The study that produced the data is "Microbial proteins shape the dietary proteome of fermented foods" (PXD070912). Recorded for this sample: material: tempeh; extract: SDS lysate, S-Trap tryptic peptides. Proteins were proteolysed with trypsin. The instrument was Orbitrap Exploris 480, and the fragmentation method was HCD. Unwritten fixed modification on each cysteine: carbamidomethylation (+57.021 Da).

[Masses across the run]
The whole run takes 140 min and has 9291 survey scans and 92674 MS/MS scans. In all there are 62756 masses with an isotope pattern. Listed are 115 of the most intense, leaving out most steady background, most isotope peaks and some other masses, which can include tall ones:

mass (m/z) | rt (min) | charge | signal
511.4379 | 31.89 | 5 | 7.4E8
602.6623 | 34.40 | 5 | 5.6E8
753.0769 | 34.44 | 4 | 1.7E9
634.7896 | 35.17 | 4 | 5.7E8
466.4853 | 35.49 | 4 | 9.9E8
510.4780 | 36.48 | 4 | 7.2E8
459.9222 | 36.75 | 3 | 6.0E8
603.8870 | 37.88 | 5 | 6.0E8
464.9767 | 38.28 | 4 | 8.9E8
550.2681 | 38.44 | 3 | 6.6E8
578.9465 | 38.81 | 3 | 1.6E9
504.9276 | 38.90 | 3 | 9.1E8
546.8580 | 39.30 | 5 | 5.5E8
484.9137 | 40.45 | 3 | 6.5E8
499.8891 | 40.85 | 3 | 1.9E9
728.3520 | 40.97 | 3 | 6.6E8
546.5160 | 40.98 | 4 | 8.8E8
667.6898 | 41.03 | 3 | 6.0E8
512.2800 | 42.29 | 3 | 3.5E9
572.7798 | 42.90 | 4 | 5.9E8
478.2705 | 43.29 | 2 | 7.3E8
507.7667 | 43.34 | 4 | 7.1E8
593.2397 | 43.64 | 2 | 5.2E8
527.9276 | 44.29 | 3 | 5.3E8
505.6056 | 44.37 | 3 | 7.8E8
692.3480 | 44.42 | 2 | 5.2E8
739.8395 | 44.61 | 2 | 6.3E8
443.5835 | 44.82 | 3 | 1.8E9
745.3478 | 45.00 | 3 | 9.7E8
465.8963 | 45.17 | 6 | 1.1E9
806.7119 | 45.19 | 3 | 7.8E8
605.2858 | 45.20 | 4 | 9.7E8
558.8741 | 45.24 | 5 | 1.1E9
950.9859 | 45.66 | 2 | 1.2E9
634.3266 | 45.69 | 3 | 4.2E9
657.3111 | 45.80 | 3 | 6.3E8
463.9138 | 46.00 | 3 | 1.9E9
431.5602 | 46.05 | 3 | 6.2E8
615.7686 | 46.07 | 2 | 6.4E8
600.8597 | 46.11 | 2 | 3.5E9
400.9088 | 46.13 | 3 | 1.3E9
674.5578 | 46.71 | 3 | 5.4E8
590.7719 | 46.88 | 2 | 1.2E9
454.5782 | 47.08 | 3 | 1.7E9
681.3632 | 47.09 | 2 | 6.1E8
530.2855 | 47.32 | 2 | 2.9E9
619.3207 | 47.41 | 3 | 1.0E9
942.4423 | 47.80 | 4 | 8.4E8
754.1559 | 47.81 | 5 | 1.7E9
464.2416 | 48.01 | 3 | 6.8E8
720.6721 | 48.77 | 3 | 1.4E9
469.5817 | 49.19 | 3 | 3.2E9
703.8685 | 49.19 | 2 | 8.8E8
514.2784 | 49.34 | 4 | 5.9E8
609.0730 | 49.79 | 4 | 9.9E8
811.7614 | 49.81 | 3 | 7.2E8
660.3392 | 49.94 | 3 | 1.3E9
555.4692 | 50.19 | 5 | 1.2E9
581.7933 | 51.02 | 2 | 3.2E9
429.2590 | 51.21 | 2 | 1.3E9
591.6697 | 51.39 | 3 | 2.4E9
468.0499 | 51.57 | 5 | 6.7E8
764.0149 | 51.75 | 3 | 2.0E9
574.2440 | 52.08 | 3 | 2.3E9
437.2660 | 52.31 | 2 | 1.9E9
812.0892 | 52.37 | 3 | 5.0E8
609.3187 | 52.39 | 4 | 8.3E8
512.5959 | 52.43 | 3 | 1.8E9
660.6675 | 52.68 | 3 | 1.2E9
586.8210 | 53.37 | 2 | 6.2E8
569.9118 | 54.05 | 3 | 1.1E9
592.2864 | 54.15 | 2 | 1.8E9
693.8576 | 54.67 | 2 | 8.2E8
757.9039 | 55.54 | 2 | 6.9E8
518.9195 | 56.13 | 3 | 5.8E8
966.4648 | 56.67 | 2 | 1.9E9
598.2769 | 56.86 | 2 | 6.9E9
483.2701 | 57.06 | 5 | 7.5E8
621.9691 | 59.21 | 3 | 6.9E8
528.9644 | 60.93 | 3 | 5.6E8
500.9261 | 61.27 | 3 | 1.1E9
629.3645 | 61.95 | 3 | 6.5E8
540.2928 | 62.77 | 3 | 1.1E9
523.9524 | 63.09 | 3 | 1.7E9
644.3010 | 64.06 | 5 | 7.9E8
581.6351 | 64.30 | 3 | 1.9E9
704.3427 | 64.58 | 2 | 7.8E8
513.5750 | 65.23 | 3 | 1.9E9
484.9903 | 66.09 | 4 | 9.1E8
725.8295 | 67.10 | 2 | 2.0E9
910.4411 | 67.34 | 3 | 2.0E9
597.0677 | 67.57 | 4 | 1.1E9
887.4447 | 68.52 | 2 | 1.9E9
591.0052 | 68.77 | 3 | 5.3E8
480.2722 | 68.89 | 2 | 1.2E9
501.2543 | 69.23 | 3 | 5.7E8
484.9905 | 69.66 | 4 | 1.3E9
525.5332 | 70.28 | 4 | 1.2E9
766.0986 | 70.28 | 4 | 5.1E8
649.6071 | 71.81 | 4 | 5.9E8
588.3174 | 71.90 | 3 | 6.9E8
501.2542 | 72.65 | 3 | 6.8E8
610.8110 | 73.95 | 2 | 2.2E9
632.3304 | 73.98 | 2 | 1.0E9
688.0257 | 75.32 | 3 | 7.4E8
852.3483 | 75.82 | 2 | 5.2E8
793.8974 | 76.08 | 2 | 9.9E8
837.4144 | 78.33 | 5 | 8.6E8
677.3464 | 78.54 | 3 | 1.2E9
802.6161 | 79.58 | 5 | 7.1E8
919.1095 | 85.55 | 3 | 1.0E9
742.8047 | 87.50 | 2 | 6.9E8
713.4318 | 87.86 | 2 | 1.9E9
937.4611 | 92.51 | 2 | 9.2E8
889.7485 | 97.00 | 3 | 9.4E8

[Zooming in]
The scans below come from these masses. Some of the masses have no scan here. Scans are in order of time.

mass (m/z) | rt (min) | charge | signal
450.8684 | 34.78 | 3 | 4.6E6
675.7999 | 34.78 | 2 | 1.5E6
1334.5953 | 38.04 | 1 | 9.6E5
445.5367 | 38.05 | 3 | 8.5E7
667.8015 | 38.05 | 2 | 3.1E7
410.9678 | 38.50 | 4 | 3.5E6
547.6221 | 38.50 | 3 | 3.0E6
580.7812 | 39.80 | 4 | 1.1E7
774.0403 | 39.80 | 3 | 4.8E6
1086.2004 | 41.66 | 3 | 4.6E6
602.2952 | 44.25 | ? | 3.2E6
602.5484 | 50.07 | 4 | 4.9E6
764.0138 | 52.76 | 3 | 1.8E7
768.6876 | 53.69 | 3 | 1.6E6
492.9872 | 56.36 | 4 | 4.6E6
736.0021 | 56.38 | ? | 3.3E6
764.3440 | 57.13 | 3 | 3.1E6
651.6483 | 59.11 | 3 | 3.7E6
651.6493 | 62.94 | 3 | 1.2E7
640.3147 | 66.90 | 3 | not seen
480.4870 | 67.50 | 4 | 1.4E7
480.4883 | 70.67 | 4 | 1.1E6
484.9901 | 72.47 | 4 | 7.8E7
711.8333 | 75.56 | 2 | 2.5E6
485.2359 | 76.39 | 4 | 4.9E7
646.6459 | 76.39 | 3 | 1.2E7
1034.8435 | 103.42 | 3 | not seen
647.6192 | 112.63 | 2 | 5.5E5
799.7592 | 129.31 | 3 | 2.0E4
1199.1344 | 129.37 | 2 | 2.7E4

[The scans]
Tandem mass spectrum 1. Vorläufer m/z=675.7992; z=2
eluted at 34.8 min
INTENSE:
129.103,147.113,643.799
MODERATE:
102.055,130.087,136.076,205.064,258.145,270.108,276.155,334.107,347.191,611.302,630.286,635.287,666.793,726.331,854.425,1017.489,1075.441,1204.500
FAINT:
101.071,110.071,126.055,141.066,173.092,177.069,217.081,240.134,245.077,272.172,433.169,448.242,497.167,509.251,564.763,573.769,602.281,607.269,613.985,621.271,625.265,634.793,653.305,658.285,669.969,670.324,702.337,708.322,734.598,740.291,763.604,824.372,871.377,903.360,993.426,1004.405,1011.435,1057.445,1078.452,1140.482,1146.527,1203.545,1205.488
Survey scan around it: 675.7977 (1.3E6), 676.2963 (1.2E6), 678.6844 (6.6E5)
Plausible peptides:
1. M[Oxidation]GEYKDYTAEK - firm
Peak labels:
643.799: precursor-CH4SO++
147.113: y1+
129.103: y1-H2O+
102.055: E immonium
334.107: b3+
1017.489: y8+
205.064: b2+
726.331: y6+
854.425: y7+
276.155: y2+
130.087: y1-NH3+
611.302: y5+
258.145: y2-H2O+
666.793: precursor-H2O++
347.191: y3+
270.108: b3-CH4SO+
1075.441: b9+
136.076: Y immonium
1203.545: y10+
602.281: y10++
509.251: y8++
740.291: b6+
448.242: y4+
1004.405: b8+
564.763: y9-H2O++
903.360: b7+
1146.527: y9+
1140.482: b10-CH4SO+
708.322: y6-H2O+
497.167: b4+
177.069: a2+
433.169: b4-CH4SO+
573.769: y9++
625.265: b5+
173.092: TA internal
141.066: b2-CH4SO+

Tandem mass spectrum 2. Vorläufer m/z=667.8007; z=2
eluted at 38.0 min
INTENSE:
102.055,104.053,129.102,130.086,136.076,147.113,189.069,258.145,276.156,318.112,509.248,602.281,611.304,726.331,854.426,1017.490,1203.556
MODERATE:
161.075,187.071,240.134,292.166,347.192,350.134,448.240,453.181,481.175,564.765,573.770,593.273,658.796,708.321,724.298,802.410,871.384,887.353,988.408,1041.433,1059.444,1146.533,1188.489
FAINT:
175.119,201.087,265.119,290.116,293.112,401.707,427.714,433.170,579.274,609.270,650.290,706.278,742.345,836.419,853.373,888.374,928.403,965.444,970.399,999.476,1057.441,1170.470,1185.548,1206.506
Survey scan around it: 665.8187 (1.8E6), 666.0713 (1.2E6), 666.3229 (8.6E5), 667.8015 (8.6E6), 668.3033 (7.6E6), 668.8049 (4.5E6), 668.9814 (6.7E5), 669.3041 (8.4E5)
Compared with scan 1, the neutral mass is about 16.00 Da lighter. Shared peaks include that scan's y6+, y7+, y8+, y8++, y9+, y9++, y10+ and y10++. Moved by the same mass: that scan's b2+ to 189.069, b3+ to 318.112, b4+ to 481.175, b5+ to 609.270, b6+ to 724.298.
Plausible peptides:
1. MGEYKDYTAEK - firm
Peak labels:
602.281: y10++
129.102: y1-H2O+
147.113: y1+
318.112: b3+
104.053: M immonium
726.331: y6+
1017.490: y8+
854.426: y7+
189.069: b2+
1203.556: y10+
136.076: Y immonium
102.055: E immonium
611.304: y5+
130.086: y1-NH3+
509.248: y8++
276.156: y2+
258.145: y2-H2O+
1188.489: b10+
658.796: precursor-H2O++
564.765: y9-H2O++
1059.444: b9+
724.298: b6+
347.192: y3+
573.770: y9++
448.240: y4+
292.166: YK internal
1146.533: y9+
453.181: a4+
988.408: b8+
481.175: b4+
887.353: b7+
161.075: a2+
708.321: y6-H2O+
187.071: GE internal
593.273: y10-H2O++
1041.433: b9-H2O+
350.134: GEY internal
970.399: b8-H2O+
290.116: a3+
1185.548: y10-H2O+
1170.470: b10-H2O+
609.270: b5+
836.419: y7-H2O+
265.119: YT internal
427.714: y7++
293.112: EY internal
999.476: y8-H2O+
201.087: AE internal

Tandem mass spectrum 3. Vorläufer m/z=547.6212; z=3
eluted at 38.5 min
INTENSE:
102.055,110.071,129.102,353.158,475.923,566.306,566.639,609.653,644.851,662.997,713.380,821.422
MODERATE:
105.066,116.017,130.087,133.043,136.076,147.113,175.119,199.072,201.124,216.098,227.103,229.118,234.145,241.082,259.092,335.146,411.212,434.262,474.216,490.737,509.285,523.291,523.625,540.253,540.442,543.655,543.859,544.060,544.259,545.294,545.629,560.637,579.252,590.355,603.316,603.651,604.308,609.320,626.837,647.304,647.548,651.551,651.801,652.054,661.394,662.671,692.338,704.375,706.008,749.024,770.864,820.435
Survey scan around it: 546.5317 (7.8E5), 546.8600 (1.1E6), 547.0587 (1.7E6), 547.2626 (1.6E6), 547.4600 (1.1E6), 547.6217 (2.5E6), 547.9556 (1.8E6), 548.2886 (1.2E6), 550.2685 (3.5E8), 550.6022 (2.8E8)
Plausible peptides:
1. SQHPELKCAGVTVSK - firm
Peak labels:
129.102: y1-H2O+
644.851: y12++
110.071: H immonium
102.055: E immonium
353.158: b3+
713.380: y13++
821.422: y8+
475.923: y13+++
133.043: C(cam) immonium
216.098: b2+
661.394: y7+
590.355: y6+
234.145: y2+
335.146: b3-H2O+
704.375: y13-H2O++
692.338: b6+
147.113: y1+
434.262: y4+
411.212: y8++
523.291: y10-NH3++
604.308: b11++
579.252: b5+
130.087: y1-NH3+
490.737: b8++
199.072: b2-NH3+
820.435: b7+

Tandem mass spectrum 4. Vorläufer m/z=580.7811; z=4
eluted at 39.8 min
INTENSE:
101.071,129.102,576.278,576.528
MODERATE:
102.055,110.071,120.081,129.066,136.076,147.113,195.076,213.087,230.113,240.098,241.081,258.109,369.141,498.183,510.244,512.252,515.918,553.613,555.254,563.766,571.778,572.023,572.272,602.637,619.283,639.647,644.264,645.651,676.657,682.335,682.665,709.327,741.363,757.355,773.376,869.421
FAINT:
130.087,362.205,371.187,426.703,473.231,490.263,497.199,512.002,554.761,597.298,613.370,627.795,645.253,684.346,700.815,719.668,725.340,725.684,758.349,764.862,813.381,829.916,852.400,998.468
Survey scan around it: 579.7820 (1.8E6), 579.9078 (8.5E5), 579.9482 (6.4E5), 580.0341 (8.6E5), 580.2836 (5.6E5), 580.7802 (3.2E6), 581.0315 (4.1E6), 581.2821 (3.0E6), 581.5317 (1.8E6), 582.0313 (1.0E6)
Plausible peptides:
1. QEQEFLKYQQEQGGHQSQK - firm
Peak labels:
576.528: precursor-NH3++++
576.278: precursor-H2O++++
129.102: y1-H2O+
101.071: a1+
241.081: b2-NH3+
102.055: E immonium
709.327: y12++
741.363: y7+
515.918: y13+++
258.109: b2+
369.141: b3-NH3+
602.637: y15+++
136.076: Y immonium
553.613: y14+++
773.376: y13++
147.113: y1+
120.081: F immonium
240.098: b2-H2O+
757.355: b6-H2O+
645.651: y16+++
619.283: y11-NH3++
498.183: b4-NH3+
555.254: y10-NH3++
230.113: a2+
110.071: H immonium
563.766: y10++
869.421: y8+
644.264: b5-H2O+
130.087: y1-NH3+
426.703: y8-NH3++
852.400: y8-NH3+
829.916: y14++
490.263: y4+
725.340: b18+++
362.205: y3+
645.253: b5-NH3+
371.187: y7++
554.761: y10-H2O++
998.468: y9+
627.795: y11++
684.346: y6+
497.199: b4-H2O+
764.862: y13-NH3++
700.815: y12-NH3++

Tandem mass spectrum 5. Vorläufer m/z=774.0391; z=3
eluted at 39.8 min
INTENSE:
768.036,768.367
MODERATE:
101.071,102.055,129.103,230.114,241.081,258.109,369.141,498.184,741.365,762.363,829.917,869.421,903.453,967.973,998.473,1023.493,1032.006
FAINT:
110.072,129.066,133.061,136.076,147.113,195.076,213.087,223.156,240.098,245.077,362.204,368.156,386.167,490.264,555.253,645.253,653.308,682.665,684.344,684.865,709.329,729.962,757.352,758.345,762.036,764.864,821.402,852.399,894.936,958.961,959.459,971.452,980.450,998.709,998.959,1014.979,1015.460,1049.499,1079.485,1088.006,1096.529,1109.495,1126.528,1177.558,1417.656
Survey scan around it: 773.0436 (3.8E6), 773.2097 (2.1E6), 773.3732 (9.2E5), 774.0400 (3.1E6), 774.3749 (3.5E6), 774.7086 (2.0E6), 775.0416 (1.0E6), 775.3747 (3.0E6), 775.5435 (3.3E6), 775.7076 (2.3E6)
The same neutral mass as scan 4, in a different charge state and at about the same time. The peaks in common include scan 4's y3+, y4+, y6+, y7+, y8+, y9+, y12++ and y14++.
Plausible peptides:
1. QEQEFLKYQQEQGGHQSQK - firm
Peak labels:
768.367: precursor-NH3+++
768.036: precursor-H2O+++
129.103: y1-H2O+
101.071: a1+
258.109: b2+
741.365: y7+
1032.006: y17++
903.453: b7+
1023.493: y17-NH3++
369.141: b3-NH3+
498.184: b4-NH3+
967.973: y16++
829.917: y14++
869.421: y8+
241.081: b2-NH3+
102.055: E immonium
998.473: y9+
230.114: a2+
757.352: b6-H2O+
240.098: b2-H2O+
709.329: y12++
136.076: Y immonium
645.253: b5-NH3+
852.399: y8-NH3+
362.204: y3+
147.113: y1+
758.345: b6-NH3+
110.072: H immonium
1126.528: y10+
959.459: y16-NH3++
764.864: y13-NH3++
490.264: y4+
653.308: b10-NH3++
1096.529: y18++
1109.495: y10-NH3+
821.402: y14-NH3++
386.167: b3+
894.936: y15-NH3++
1417.656: y12+
1177.558: b9-NH3+
980.450: y9-H2O+
958.961: y16-H2O++
971.452: b16-NH3++
1088.006: y18-NH3++
1049.499: b8-NH3+
684.344: y6+
555.253: y10-NH3++
368.156: b3-H2O+

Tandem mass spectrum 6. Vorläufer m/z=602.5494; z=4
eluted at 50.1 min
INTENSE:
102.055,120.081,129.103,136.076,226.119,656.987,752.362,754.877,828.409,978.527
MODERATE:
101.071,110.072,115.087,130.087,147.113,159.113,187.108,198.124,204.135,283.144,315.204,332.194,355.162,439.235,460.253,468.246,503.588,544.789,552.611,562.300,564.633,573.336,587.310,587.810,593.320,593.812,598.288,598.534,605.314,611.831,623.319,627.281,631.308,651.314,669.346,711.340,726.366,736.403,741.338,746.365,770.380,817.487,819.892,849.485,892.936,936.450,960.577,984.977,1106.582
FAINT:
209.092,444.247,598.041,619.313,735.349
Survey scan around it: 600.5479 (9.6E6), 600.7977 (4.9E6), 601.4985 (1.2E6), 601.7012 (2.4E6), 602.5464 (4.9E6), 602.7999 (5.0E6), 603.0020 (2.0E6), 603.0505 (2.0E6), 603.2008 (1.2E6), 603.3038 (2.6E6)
Plausible peptides:
1. KFYPSEFGNDVDRTHAVEPAK - firm
Peak labels:
129.103: y1-H2O+
120.081: F immonium
754.877: y14++
752.362: b6+
656.987: y18+++
136.076: Y immonium
102.055: E immonium
828.409: y15++
315.204: y3+
147.113: y1+
726.366: y13++
669.346: y12++
598.288: precursor-NH3++++
611.831: y11++
110.072: H immonium
439.235: b3+
936.450: y17++
984.977: y18++
711.340: y19+++
598.534: precursor-NH3++++ M+1
552.611: y15+++
130.087: y1-NH3+
746.365: y14-NH3++
605.314: b5-H2O+
503.588: y14+++
562.300: y10++
623.319: b5+
892.936: y16++
598.041: precursor-H2O++++
444.247: y4+

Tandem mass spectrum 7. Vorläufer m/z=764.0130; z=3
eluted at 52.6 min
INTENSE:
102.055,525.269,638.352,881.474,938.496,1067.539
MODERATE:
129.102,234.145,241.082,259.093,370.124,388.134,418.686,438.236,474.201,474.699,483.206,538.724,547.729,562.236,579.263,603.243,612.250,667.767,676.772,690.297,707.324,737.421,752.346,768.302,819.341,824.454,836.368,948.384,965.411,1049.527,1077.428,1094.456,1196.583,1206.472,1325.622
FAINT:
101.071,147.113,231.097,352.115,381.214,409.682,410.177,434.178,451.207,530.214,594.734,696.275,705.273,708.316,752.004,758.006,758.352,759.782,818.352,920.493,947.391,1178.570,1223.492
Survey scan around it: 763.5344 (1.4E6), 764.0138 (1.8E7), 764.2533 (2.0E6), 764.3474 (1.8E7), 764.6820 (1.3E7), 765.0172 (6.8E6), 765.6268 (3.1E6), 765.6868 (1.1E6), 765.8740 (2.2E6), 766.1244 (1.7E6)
Plausible peptides:
1. QGQHQQEEEEEGGSVLSGFSK - firm
Peak labels:
938.496: y10+
102.055: E immonium
638.352: y6+
525.269: y5+
1067.539: y11+
881.474: y9+
547.729: b9++
259.093: EE internal
612.250: b10++
948.384: b8-NH3+
241.082: EE-H2O internal
819.341: b7-NH3+
737.421: y7+
1077.428: b9-NH3+
483.206: b8++
824.454: y8+
690.297: b6-NH3+
1196.583: y12+
438.236: y4+
603.243: b10-H2O++
234.145: y2+
538.724: b9-H2O++
474.699: b8-NH3++
965.411: b8+
1206.472: b10-NH3+
667.767: b11-H2O++
1094.456: b9+
676.772: b11++
836.368: b7+
370.124: EEE-H2O internal
474.201: b8-H2O++
768.302: b14-H2O++
418.686: b7++
388.134: EEE internal
562.236: b5-NH3+
1049.527: y11-H2O+
707.324: b6+
579.263: b5+
129.102: y1-H2O+
1325.622: y13+
410.177: b7-NH3++
101.071: a1+
1223.492: b10+
818.352: b7-H2O+
409.682: b7-H2O++
231.097: EE-CO internal
920.493: y10-H2O+
451.207: b4+
381.214: y3+
1178.570: y12-H2O+
758.006: precursor-H2O+++
147.113: y1+
947.391: b8-H2O+
434.178: b4-NH3+
696.275: b12-H2O++

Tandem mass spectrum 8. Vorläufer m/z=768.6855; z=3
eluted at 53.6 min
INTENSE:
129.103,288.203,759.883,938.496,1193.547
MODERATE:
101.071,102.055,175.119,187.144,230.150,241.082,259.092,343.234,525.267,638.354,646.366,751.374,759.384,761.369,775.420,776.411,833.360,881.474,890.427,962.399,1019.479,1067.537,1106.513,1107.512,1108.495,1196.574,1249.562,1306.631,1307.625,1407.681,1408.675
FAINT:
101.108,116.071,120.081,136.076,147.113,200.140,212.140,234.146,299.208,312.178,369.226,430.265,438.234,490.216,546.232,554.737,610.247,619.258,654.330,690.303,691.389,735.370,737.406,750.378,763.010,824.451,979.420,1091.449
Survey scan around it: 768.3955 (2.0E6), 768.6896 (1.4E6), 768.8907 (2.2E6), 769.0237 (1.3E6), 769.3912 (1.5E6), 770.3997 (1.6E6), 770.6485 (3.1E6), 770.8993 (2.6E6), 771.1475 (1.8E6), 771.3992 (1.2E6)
Against scan 7, the neutral mass is about 14.02 Da heavier. Recurring here: scan 7's y4+, y5+, y6+, y8+, y9+, y10+, y11+ and y12+. Moved by the same mass, divided by the ion's charge: that scan's b8+ to 979.420, b8++ to 490.216, b9++ to 554.737, b10++ to 619.258.
Plausible peptides:
1. QGQHQQE[Methyl]EEEEGGSVLSGFSK - fair
2. QGQHQQEE[Methyl]EEEGGSVLSGFSK - speculative
Too few site-determining ions to place the modification firmly.
Peak labels under the best match:
129.103: y1-H2O+
938.496: y10+
102.055: E immonium
638.354: y6+
525.267: y5+
1067.537: y11+
881.474: y9+
1196.574: y12+
101.071: a1+
962.399: b8-NH3+
833.360: b7-NH3+
554.737: b9++
490.216: b8++
619.258: b10++
1091.449: b9-NH3+
101.108: K immonium
147.113: y1+
824.451: y8+
438.234: y4+
120.081: F immonium
234.146: y2+
763.010: precursor-NH3+++
610.247: b10-H2O++
979.420: b8+

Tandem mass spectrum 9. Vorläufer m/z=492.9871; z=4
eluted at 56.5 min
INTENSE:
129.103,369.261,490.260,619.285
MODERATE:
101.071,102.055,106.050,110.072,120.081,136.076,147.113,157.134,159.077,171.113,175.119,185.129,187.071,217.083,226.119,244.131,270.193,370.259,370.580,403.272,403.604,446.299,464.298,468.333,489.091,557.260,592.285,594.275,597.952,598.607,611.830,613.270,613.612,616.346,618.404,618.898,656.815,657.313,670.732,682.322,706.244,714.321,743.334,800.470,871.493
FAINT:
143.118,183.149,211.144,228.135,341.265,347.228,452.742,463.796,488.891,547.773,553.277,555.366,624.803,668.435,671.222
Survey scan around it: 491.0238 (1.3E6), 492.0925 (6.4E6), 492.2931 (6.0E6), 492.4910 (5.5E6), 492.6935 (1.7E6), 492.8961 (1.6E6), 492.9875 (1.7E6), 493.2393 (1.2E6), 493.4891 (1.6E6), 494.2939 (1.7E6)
Plausible peptides:
1. IGENKDAM[Oxidation]DGW[Oxidation]FRLER - fair
Peak labels:
619.285: y15+++
490.260: y7++
120.081: F immonium
714.321: y11++
682.322: y11-CH4SO++
557.260: y13+++
102.055: E immonium
175.119: y1+
657.313: y10++ M+1
656.815: y10++
171.113: b2+
452.742: y6-H2O++
143.118: a2+
547.773: y8++

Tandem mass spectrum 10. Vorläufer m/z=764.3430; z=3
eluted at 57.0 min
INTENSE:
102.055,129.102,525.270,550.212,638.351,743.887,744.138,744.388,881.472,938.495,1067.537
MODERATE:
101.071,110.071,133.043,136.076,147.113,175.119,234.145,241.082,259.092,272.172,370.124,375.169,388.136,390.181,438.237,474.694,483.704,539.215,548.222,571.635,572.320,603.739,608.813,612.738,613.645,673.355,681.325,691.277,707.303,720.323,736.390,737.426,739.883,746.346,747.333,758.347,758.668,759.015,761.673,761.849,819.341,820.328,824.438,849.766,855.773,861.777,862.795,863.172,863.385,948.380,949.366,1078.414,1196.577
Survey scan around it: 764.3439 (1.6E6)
Plausible peptides:
1. QGQHQ[Deamidated]QEEEEEGGSVLSGFSK - speculative
2. QGQHQQ[Deamidated]EEEEEGGSVLSGFSK - speculative
3. QGQ[Deamidated]HQQEEEEEGGSVLSGFSK - speculative
Too few site-determining ions to place the modification firmly.
Peak labels under the best match:
938.495: y10+
102.055: E immonium
638.351: y6+
525.270: y5+
881.472: y9+
1067.537: y11+
129.102: y1-H2O+
259.092: EE internal
241.082: EE-H2O internal
737.426: y7+
1078.414: b9-NH3+
949.366: b8-NH3+
820.328: b7-NH3+
612.738: b10++
548.222: b9++
101.071: a1+
1196.577: y12+
438.237: y4+
603.739: b10-H2O++
758.668: precursor-NH3+++
691.277: b6-NH3+
234.145: y2+
758.347: precursor-H2O+++
539.215: b9-H2O++
474.694: b8-H2O++
110.071: H immonium
370.124: EEE-H2O internal
483.704: b8++
819.341: b7-H2O+
388.136: EEE internal
147.113: y1+
948.380: b8-H2O+

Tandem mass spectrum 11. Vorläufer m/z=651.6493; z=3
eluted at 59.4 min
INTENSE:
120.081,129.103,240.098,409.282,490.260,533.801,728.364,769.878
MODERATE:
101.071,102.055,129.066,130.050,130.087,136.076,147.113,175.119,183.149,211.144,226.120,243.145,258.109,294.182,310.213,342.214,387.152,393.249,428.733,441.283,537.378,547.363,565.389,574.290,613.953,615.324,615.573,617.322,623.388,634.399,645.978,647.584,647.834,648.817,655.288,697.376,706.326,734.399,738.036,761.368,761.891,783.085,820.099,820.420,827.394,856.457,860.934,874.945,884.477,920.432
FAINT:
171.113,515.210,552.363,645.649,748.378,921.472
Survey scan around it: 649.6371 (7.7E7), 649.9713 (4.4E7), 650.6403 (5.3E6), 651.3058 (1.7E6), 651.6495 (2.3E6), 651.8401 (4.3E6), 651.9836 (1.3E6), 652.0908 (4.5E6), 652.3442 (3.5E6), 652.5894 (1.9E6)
Plausible peptides:
1. IGENKDAMDGW[Oxidation]FRLER - tentative
2. IGENKDAM[Oxidation]DGWFRLER - speculative
Too few site-determining ions to place the modification firmly.
Peak labels under the best match:
490.260: y7++
728.364: b7+
120.081: F immonium
613.953: y15+++
706.326: y11++
920.432: y15++
102.055: E immonium
645.978: precursor-NH3+++
648.817: y10++
827.394: y13++
175.119: y1+
761.368: y12-H2O++
171.113: b2+
645.649: precursor-H2O+++

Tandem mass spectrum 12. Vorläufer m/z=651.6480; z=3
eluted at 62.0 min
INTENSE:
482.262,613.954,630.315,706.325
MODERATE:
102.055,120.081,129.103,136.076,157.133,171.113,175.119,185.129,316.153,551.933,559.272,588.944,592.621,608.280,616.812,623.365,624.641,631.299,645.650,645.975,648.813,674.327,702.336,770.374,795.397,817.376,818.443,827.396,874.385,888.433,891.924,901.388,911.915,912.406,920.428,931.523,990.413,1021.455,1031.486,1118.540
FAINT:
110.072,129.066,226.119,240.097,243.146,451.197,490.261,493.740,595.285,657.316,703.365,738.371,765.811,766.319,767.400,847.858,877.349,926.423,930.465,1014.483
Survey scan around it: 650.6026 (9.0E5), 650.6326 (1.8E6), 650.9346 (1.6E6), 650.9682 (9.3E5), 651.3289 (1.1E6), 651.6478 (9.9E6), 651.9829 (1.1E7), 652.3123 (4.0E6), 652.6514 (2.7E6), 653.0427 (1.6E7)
Plausible peptides:
1. IGENKDAM[Oxidation]DGWFRLER - firm
Peak labels:
630.315: precursor-CH4SO+++
613.954: y15+++
482.262: y7++
706.325: y11++
645.975: precursor-NH3+++
120.081: F immonium
648.813: y10++
920.428: y15++
674.327: y11-CH4SO++
175.119: y1+
770.374: y12++
827.396: y13++
551.933: y13+++
171.113: b2+
102.055: E immonium
616.812: y10-CH4SO++
888.433: y15-CH4SO++
795.397: y13-CH4SO++
645.650: precursor-H2O+++
911.915: y15-NH3++
990.413: b9+
891.924: y14++
738.371: y12-CH4SO++
926.423: b9-CH4SO+
490.261: WFR internal
657.316: b6+

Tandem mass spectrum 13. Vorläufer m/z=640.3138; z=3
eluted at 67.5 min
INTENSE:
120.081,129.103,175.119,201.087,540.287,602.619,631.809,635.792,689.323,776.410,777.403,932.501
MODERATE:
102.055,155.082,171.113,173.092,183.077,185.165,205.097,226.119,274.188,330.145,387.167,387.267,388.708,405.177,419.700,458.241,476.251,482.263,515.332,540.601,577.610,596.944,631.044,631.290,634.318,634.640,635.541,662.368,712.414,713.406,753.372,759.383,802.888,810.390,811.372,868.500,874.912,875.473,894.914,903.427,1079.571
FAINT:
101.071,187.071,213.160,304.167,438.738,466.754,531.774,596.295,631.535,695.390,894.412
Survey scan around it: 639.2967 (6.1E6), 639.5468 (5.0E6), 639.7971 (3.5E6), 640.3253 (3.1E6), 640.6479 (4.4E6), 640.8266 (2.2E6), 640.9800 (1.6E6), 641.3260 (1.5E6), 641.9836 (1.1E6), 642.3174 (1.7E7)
Against scan 12, the neutral mass is about 34.00 Da lighter. The peaks in common include scan 12's b2+, y1+ and y7++. Shifted by that mass, divided by the ion's charge: scan 12's y10++ to 631.809, y11++ to 689.323, y12++ to 753.372, y13++ to 810.390, y13+++ to 540.601.
Plausible peptides:
1. IGENKDAMD[Dehydrated]GWFRLER - fair
Peak labels:
120.081: F immonium
602.619: y15+++
689.323: y11++
175.119: y1+
631.809: y10++
634.640: precursor-NH3+++
903.427: y15++
810.390: y13++
753.372: y12++
102.055: E immonium
540.601: y13+++
894.914: y15-NH3++
171.113: b2+
874.912: y14++
482.263: y7++
596.295: y9++
894.412: y15-H2O++

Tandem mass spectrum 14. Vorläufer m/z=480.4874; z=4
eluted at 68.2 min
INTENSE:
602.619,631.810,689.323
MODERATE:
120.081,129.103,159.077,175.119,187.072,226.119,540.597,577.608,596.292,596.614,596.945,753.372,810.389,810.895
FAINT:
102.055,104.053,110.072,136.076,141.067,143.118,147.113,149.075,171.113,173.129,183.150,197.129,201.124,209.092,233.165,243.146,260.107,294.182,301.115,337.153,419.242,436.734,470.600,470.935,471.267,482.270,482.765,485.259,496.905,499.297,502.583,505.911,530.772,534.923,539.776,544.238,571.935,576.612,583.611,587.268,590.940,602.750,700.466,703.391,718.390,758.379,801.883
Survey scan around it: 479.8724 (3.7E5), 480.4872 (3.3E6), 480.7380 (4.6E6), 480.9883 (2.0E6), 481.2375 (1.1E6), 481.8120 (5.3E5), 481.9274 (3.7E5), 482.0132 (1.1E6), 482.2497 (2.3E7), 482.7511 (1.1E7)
Compared with scan 12, the neutral mass is about 34.00 Da lighter. The peaks in common include that scan's b2+ and y1+. Shifted by that mass, divided by the ion's charge: scan 12's y10++ to 631.810, y11++ to 689.323, y12++ to 753.372, y13++ to 810.389, y13+++ to 540.597.
Plausible peptides:
1. IGENKDAMD[Dehydrated]GWFRLER - good
Peak labels:
602.619: y15+++
689.323: y11++
631.810: y10++
540.597: y13+++
596.292: y9++
120.081: F immonium
810.895: y13++ M+1
753.372: y12++
175.119: y1+
810.389: y13++
187.072: GE internal
159.077: GE-CO internal
502.583: y12+++
530.772: y8++
104.053: M immonium
243.146: NK internal
171.113: b2+
583.611: y14+++
102.055: E immonium
703.391: y5-NH3+
801.883: y13-NH3++
143.118: a2+
301.115: GEN internal

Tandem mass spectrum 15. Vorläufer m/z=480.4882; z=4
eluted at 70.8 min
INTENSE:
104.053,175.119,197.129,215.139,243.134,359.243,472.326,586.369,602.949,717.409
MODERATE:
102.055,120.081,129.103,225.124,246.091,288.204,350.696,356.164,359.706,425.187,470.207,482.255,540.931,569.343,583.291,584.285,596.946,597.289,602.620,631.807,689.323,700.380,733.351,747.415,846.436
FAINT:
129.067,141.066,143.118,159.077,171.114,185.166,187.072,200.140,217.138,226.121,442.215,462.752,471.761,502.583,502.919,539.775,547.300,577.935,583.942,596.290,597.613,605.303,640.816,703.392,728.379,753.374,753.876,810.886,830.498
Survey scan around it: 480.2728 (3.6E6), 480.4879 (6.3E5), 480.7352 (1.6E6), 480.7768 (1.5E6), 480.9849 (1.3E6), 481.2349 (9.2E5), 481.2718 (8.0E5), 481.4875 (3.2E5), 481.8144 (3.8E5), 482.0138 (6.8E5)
Plausible peptides: not identified

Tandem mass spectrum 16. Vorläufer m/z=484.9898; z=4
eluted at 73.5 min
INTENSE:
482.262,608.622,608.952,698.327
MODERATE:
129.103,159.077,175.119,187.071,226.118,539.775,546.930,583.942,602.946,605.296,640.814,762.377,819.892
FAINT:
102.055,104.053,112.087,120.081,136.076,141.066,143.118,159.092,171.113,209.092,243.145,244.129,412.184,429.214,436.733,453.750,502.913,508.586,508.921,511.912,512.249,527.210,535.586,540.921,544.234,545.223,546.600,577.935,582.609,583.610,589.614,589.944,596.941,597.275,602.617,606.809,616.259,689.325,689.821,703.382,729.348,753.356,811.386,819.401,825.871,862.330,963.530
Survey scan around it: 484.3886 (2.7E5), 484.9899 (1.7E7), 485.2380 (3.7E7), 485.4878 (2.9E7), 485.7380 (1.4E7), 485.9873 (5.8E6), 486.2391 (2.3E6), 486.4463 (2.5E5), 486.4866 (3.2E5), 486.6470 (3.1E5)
Against scan 12, this peptide measures about 15.99 Da lighter. Shared peaks include scan 12's b2+, y1+ and y7++. Moved by the same mass, divided by the ion's charge: that scan's y10++ to 640.814, y11++ to 698.327, y12++ to 762.377, y13++ to 819.401, y13+++ to 546.600.
Plausible peptides:
1. IGENKDAMDGWFRLER - firm
Peak labels:
698.327: y11++
608.622: y15+++
482.262: y7++
640.814: y10++
539.775: y8++
605.296: y9++
762.377: y12++
175.119: y1+
187.071: GE internal
159.077: GE-CO internal
546.600: y13+++
508.921: y12+++ M+1
508.586: y12+++
171.113: b2+
244.129: KD internal
104.053: M immonium
589.944: y14+++ M+1
819.401: y13++
589.614: y14+++
243.145: NK internal
143.118: a2+
102.055: E immonium
689.821: y11-NH3++
120.081: F immonium
689.325: y11-H2O++
453.750: y6++
159.092: W immonium
112.087: R-NH3 immonium

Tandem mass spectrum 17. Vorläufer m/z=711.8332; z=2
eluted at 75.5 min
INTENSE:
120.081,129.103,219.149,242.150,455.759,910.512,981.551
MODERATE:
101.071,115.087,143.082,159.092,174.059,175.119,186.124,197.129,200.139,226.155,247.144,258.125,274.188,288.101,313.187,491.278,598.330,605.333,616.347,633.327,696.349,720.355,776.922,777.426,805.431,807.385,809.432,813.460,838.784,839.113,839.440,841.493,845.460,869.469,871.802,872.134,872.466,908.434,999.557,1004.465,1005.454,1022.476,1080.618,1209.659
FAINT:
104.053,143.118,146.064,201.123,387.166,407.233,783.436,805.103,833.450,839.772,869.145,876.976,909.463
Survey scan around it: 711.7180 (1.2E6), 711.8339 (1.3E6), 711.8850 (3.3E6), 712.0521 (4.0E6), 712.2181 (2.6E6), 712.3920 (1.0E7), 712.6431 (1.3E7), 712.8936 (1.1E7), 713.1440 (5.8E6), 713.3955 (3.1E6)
Plausible peptides:
1. [Acetyl]-MNLNTSSDLETR - good
Peak labels:
1022.476: y9+
288.101: b2+
908.434: y8+
807.385: y7+
174.059: b1+
1005.454: y9-NH3+
175.119: y1+
720.355: y6+
1004.465: y9-H2O+
633.327: y5+
104.053: M immonium
146.064: a1+
Looks chimeric with: AAVAWEAGKPLSIETIEVAPPQKGEVR (4+, m/z 712.39): b2+ 143.082, b3+ 242.150, y2+ 274.188, b4+ 313.187, y7+ 813.460, y8+ 910.512, y9+ 981.551, y10+ 1080.618, y11+ 1209.659

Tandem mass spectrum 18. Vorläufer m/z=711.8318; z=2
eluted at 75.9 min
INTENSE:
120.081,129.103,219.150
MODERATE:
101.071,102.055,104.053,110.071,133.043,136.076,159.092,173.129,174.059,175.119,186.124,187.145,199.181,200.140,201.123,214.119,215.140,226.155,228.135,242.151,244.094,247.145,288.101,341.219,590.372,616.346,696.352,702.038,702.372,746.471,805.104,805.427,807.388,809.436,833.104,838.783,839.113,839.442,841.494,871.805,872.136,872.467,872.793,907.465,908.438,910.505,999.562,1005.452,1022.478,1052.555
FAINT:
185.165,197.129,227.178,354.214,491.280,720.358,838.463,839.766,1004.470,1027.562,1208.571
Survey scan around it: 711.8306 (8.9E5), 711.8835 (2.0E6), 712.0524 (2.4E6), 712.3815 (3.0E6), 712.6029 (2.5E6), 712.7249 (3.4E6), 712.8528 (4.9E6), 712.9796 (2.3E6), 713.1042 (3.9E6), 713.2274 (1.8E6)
Same precursor as scan 17 and at about the same time. Shared peaks include scan 17's b1+, b2+, y1+, y6+, y7+, y8+ and y9+.
Plausible peptides:
1. [Acetyl]-MNLNTSSDLETR - good
Peak labels:
1022.478: y9+
288.101: b2+
908.438: y8+
175.119: y1+
102.055: E immonium
174.059: b1+
807.388: y7+
104.053: M immonium
1005.452: y9-NH3+
720.358: y6+
1004.470: y9-H2O+

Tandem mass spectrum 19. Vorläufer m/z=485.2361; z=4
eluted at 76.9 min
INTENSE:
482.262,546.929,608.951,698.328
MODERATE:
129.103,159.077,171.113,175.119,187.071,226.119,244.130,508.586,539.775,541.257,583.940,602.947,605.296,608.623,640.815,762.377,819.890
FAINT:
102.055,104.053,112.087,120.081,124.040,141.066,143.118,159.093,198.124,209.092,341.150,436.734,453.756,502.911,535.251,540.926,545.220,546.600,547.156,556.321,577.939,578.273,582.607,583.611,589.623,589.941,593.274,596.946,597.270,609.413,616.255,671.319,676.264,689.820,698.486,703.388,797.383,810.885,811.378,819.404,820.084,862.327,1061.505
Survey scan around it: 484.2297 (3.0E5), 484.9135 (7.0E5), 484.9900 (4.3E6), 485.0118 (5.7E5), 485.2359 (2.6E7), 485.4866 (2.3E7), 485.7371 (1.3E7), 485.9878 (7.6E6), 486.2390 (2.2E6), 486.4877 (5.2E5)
Compared with scan 16, the neutral mass is about 0.99 Da heavier. Shared peaks include scan 16's y6++, y7++, y8++, y9++, y10++, y11++, y12++ and y12+++. Shifted by that mass, divided by the ion's charge: that scan's y13++ to 819.890, y13+++ to 546.929, y14+++ to 589.941, y15+++ to 608.951.
Plausible peptides:
1. IGEN[Deamidated]KDAMDGWFRLER - good
Peak labels:
608.951: y15+++
698.328: y11++
482.262: y7++
546.929: y13+++
819.890: y13++
640.815: y10++
508.586: y12+++
762.377: y12++
159.077: GE-CO internal
605.296: y9++
539.775: y8++
244.130: N[Deamidated]K internal
187.071: GE internal
171.113: b2+
175.119: y1+
589.941: y14+++
102.055: E immonium
143.118: a2+
811.378: y13-NH3++
810.885: y13-H2O++
120.081: F immonium
159.093: W immonium
104.053: M immonium
689.820: y11-NH3++
703.388: y5-NH3+
112.087: R-NH3 immonium
556.321: y4-NH3+
453.756: y6++

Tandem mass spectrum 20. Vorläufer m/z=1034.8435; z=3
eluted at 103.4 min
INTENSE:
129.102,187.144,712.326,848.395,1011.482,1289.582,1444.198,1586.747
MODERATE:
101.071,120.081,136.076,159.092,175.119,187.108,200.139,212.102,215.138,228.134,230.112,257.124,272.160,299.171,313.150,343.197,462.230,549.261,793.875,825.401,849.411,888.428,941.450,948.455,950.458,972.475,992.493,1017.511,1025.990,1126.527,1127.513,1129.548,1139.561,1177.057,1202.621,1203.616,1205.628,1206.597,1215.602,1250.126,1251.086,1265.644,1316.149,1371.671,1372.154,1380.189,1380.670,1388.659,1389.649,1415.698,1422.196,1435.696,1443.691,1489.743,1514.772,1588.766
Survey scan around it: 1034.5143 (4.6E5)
Plausible peptides:
1. TIGAQMFDKPLPN[Deamidated]TPTVYDWLYSGETR via the M+1 peak - good
Peak labels:
187.144: a2+
1289.582: y10+
712.326: y6+
1586.747: y13+
1444.198: y25++
1011.482: y8+
215.138: b2+
1126.527: y9+
825.401: y7+
1203.616: b11+ M+1
793.875: y13++
549.261: y5+
272.160: b3+
1202.621: b11+
101.071: Q immonium
136.076: Y immonium
120.081: F immonium
159.092: W immonium
950.458: y16++
257.124: GAQ internal
941.450: y16-H2O++
343.197: b4+
462.230: y4+
1177.057: y20++
1388.659: y11+
1435.696: y25-NH3++
992.493: b9+
175.119: y1+

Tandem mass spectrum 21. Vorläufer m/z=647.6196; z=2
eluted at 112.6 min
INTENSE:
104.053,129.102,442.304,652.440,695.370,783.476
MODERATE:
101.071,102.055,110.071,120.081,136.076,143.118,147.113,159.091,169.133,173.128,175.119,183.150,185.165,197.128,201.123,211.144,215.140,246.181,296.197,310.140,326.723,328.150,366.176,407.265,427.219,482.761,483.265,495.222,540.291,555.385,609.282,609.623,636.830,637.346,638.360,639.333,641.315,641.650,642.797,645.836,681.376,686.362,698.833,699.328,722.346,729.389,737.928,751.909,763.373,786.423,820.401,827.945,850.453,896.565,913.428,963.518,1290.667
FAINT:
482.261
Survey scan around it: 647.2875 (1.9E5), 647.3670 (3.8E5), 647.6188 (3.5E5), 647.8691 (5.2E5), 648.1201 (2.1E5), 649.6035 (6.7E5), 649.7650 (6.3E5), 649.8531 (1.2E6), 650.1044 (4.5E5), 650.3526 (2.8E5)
Plausible peptides: no confident match
A peptide near this m/z would explain some peaks: DLHEGGIKLPTEVISTIMPLPVVK (4+, m/z 647.37): y1+ 147.113, y2+ 246.181, b3+ 366.176, y4+ 442.304, b4+ 495.222, y5+ 555.385, y6+ 652.440, b7+ 722.346, y7+ 783.476, y8+ 896.565, b12+ 1290.667

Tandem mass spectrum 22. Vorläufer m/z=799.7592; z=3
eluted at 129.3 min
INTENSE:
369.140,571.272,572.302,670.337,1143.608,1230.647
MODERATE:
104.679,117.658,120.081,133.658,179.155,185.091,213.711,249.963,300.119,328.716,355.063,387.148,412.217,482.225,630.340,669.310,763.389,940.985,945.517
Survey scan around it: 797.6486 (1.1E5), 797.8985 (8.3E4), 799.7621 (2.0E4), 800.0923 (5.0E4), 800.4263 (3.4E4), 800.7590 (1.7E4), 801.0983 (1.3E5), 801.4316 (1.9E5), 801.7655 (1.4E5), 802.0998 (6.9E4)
Plausible peptides:
1. [Acetyl]-AADSLAVLAEALSPPVSPGDFLSK - good
Peak labels:
572.302: y11++
1143.608: y11+
571.272: b6+
369.140: b4-H2O+
1230.647: y12+
670.337: b7+
387.148: b4+
482.225: b5-H2O+
185.091: b2+
300.119: b3+
120.081: F immonium
763.389: y7+

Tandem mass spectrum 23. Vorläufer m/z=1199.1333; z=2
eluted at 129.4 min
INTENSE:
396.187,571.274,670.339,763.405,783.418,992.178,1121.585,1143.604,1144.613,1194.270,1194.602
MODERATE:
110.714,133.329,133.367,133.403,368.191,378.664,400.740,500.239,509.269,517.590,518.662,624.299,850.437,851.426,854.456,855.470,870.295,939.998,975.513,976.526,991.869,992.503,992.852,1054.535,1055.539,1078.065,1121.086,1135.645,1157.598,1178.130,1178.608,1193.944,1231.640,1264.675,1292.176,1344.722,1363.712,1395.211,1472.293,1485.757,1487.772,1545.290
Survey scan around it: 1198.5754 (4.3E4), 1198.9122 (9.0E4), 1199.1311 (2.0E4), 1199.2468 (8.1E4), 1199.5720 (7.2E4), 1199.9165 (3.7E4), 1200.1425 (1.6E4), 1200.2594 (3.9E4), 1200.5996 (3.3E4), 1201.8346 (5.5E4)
The same neutral mass as scan 22, at another charge and at about the same time. Shared peaks include scan 22's b6+, b7+, y7+ and y11+.
Plausible peptides:
1. [Acetyl]-AADSLAVLAEALSPPVSPGDFLSK - good
Peak labels:
670.339: b7+
1143.604: y11+
571.274: b6+
783.418: b8+
763.405: y7+
854.456: b9+
855.470: y17-H2O++
1055.539: b11+ M+1
850.437: y8+
1054.535: b11+
500.239: b5+

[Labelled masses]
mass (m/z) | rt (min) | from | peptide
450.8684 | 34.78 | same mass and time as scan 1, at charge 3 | M[Oxidation]GEYKDYTAEK
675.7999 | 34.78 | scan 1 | M[Oxidation]GEYKDYTAEK
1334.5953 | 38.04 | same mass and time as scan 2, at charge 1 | MGEYKDYTAEK
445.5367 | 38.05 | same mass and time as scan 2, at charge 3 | MGEYKDYTAEK
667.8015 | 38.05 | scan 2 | MGEYKDYTAEK
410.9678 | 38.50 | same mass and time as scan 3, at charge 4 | SQHPELKCAGVTVSK
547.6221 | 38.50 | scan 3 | SQHPELKCAGVTVSK
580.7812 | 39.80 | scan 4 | QEQEFLKYQQEQGGHQSQK
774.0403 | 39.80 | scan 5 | QEQEFLKYQQEQGGHQSQK
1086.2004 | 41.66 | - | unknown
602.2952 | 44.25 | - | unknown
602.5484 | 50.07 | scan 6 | KFYPSEFGNDVDRTHAVEPAK
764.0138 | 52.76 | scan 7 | QGQHQQEEEEEGGSVLSGFSK
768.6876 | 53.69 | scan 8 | QGQHQQE[Methyl]EEEEGGSVLSGFSK (site uncertain)
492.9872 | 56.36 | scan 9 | IGENKDAM[Oxidation]DGW[Oxidation]FRLER (uncertain)
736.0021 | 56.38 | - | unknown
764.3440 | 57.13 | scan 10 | QGQHQ[Deamidated]QEEEEEGGSVLSGFSK (site uncertain)
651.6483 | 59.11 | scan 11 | IGENKDAMDGW[Oxidation]FRLER (uncertain)
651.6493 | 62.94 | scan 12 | IGENKDAM[Oxidation]DGWFRLER
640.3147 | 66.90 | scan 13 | IGENKDAMD[Dehydrated]GWFRLER (uncertain)
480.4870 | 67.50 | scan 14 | IGENKDAMD[Dehydrated]GWFRLER
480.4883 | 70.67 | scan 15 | unknown
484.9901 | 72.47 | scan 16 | IGENKDAMDGWFRLER
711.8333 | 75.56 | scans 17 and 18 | [Acetyl]-MNLNTSSDLETR
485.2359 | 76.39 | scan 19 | IGEN[Deamidated]KDAMDGWFRLER
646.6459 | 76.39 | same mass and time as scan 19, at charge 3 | IGEN[Deamidated]KDAMDGWFRLER
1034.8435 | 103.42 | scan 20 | TIGAQMFDKPLPN[Deamidated]TPTVYDWLYSGETR via the M+1 peak
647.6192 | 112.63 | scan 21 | unknown
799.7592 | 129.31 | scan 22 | [Acetyl]-AADSLAVLAEALSPPVSPGDFLSK
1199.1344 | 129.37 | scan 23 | [Acetyl]-AADSLAVLAEALSPPVSPGDFLSK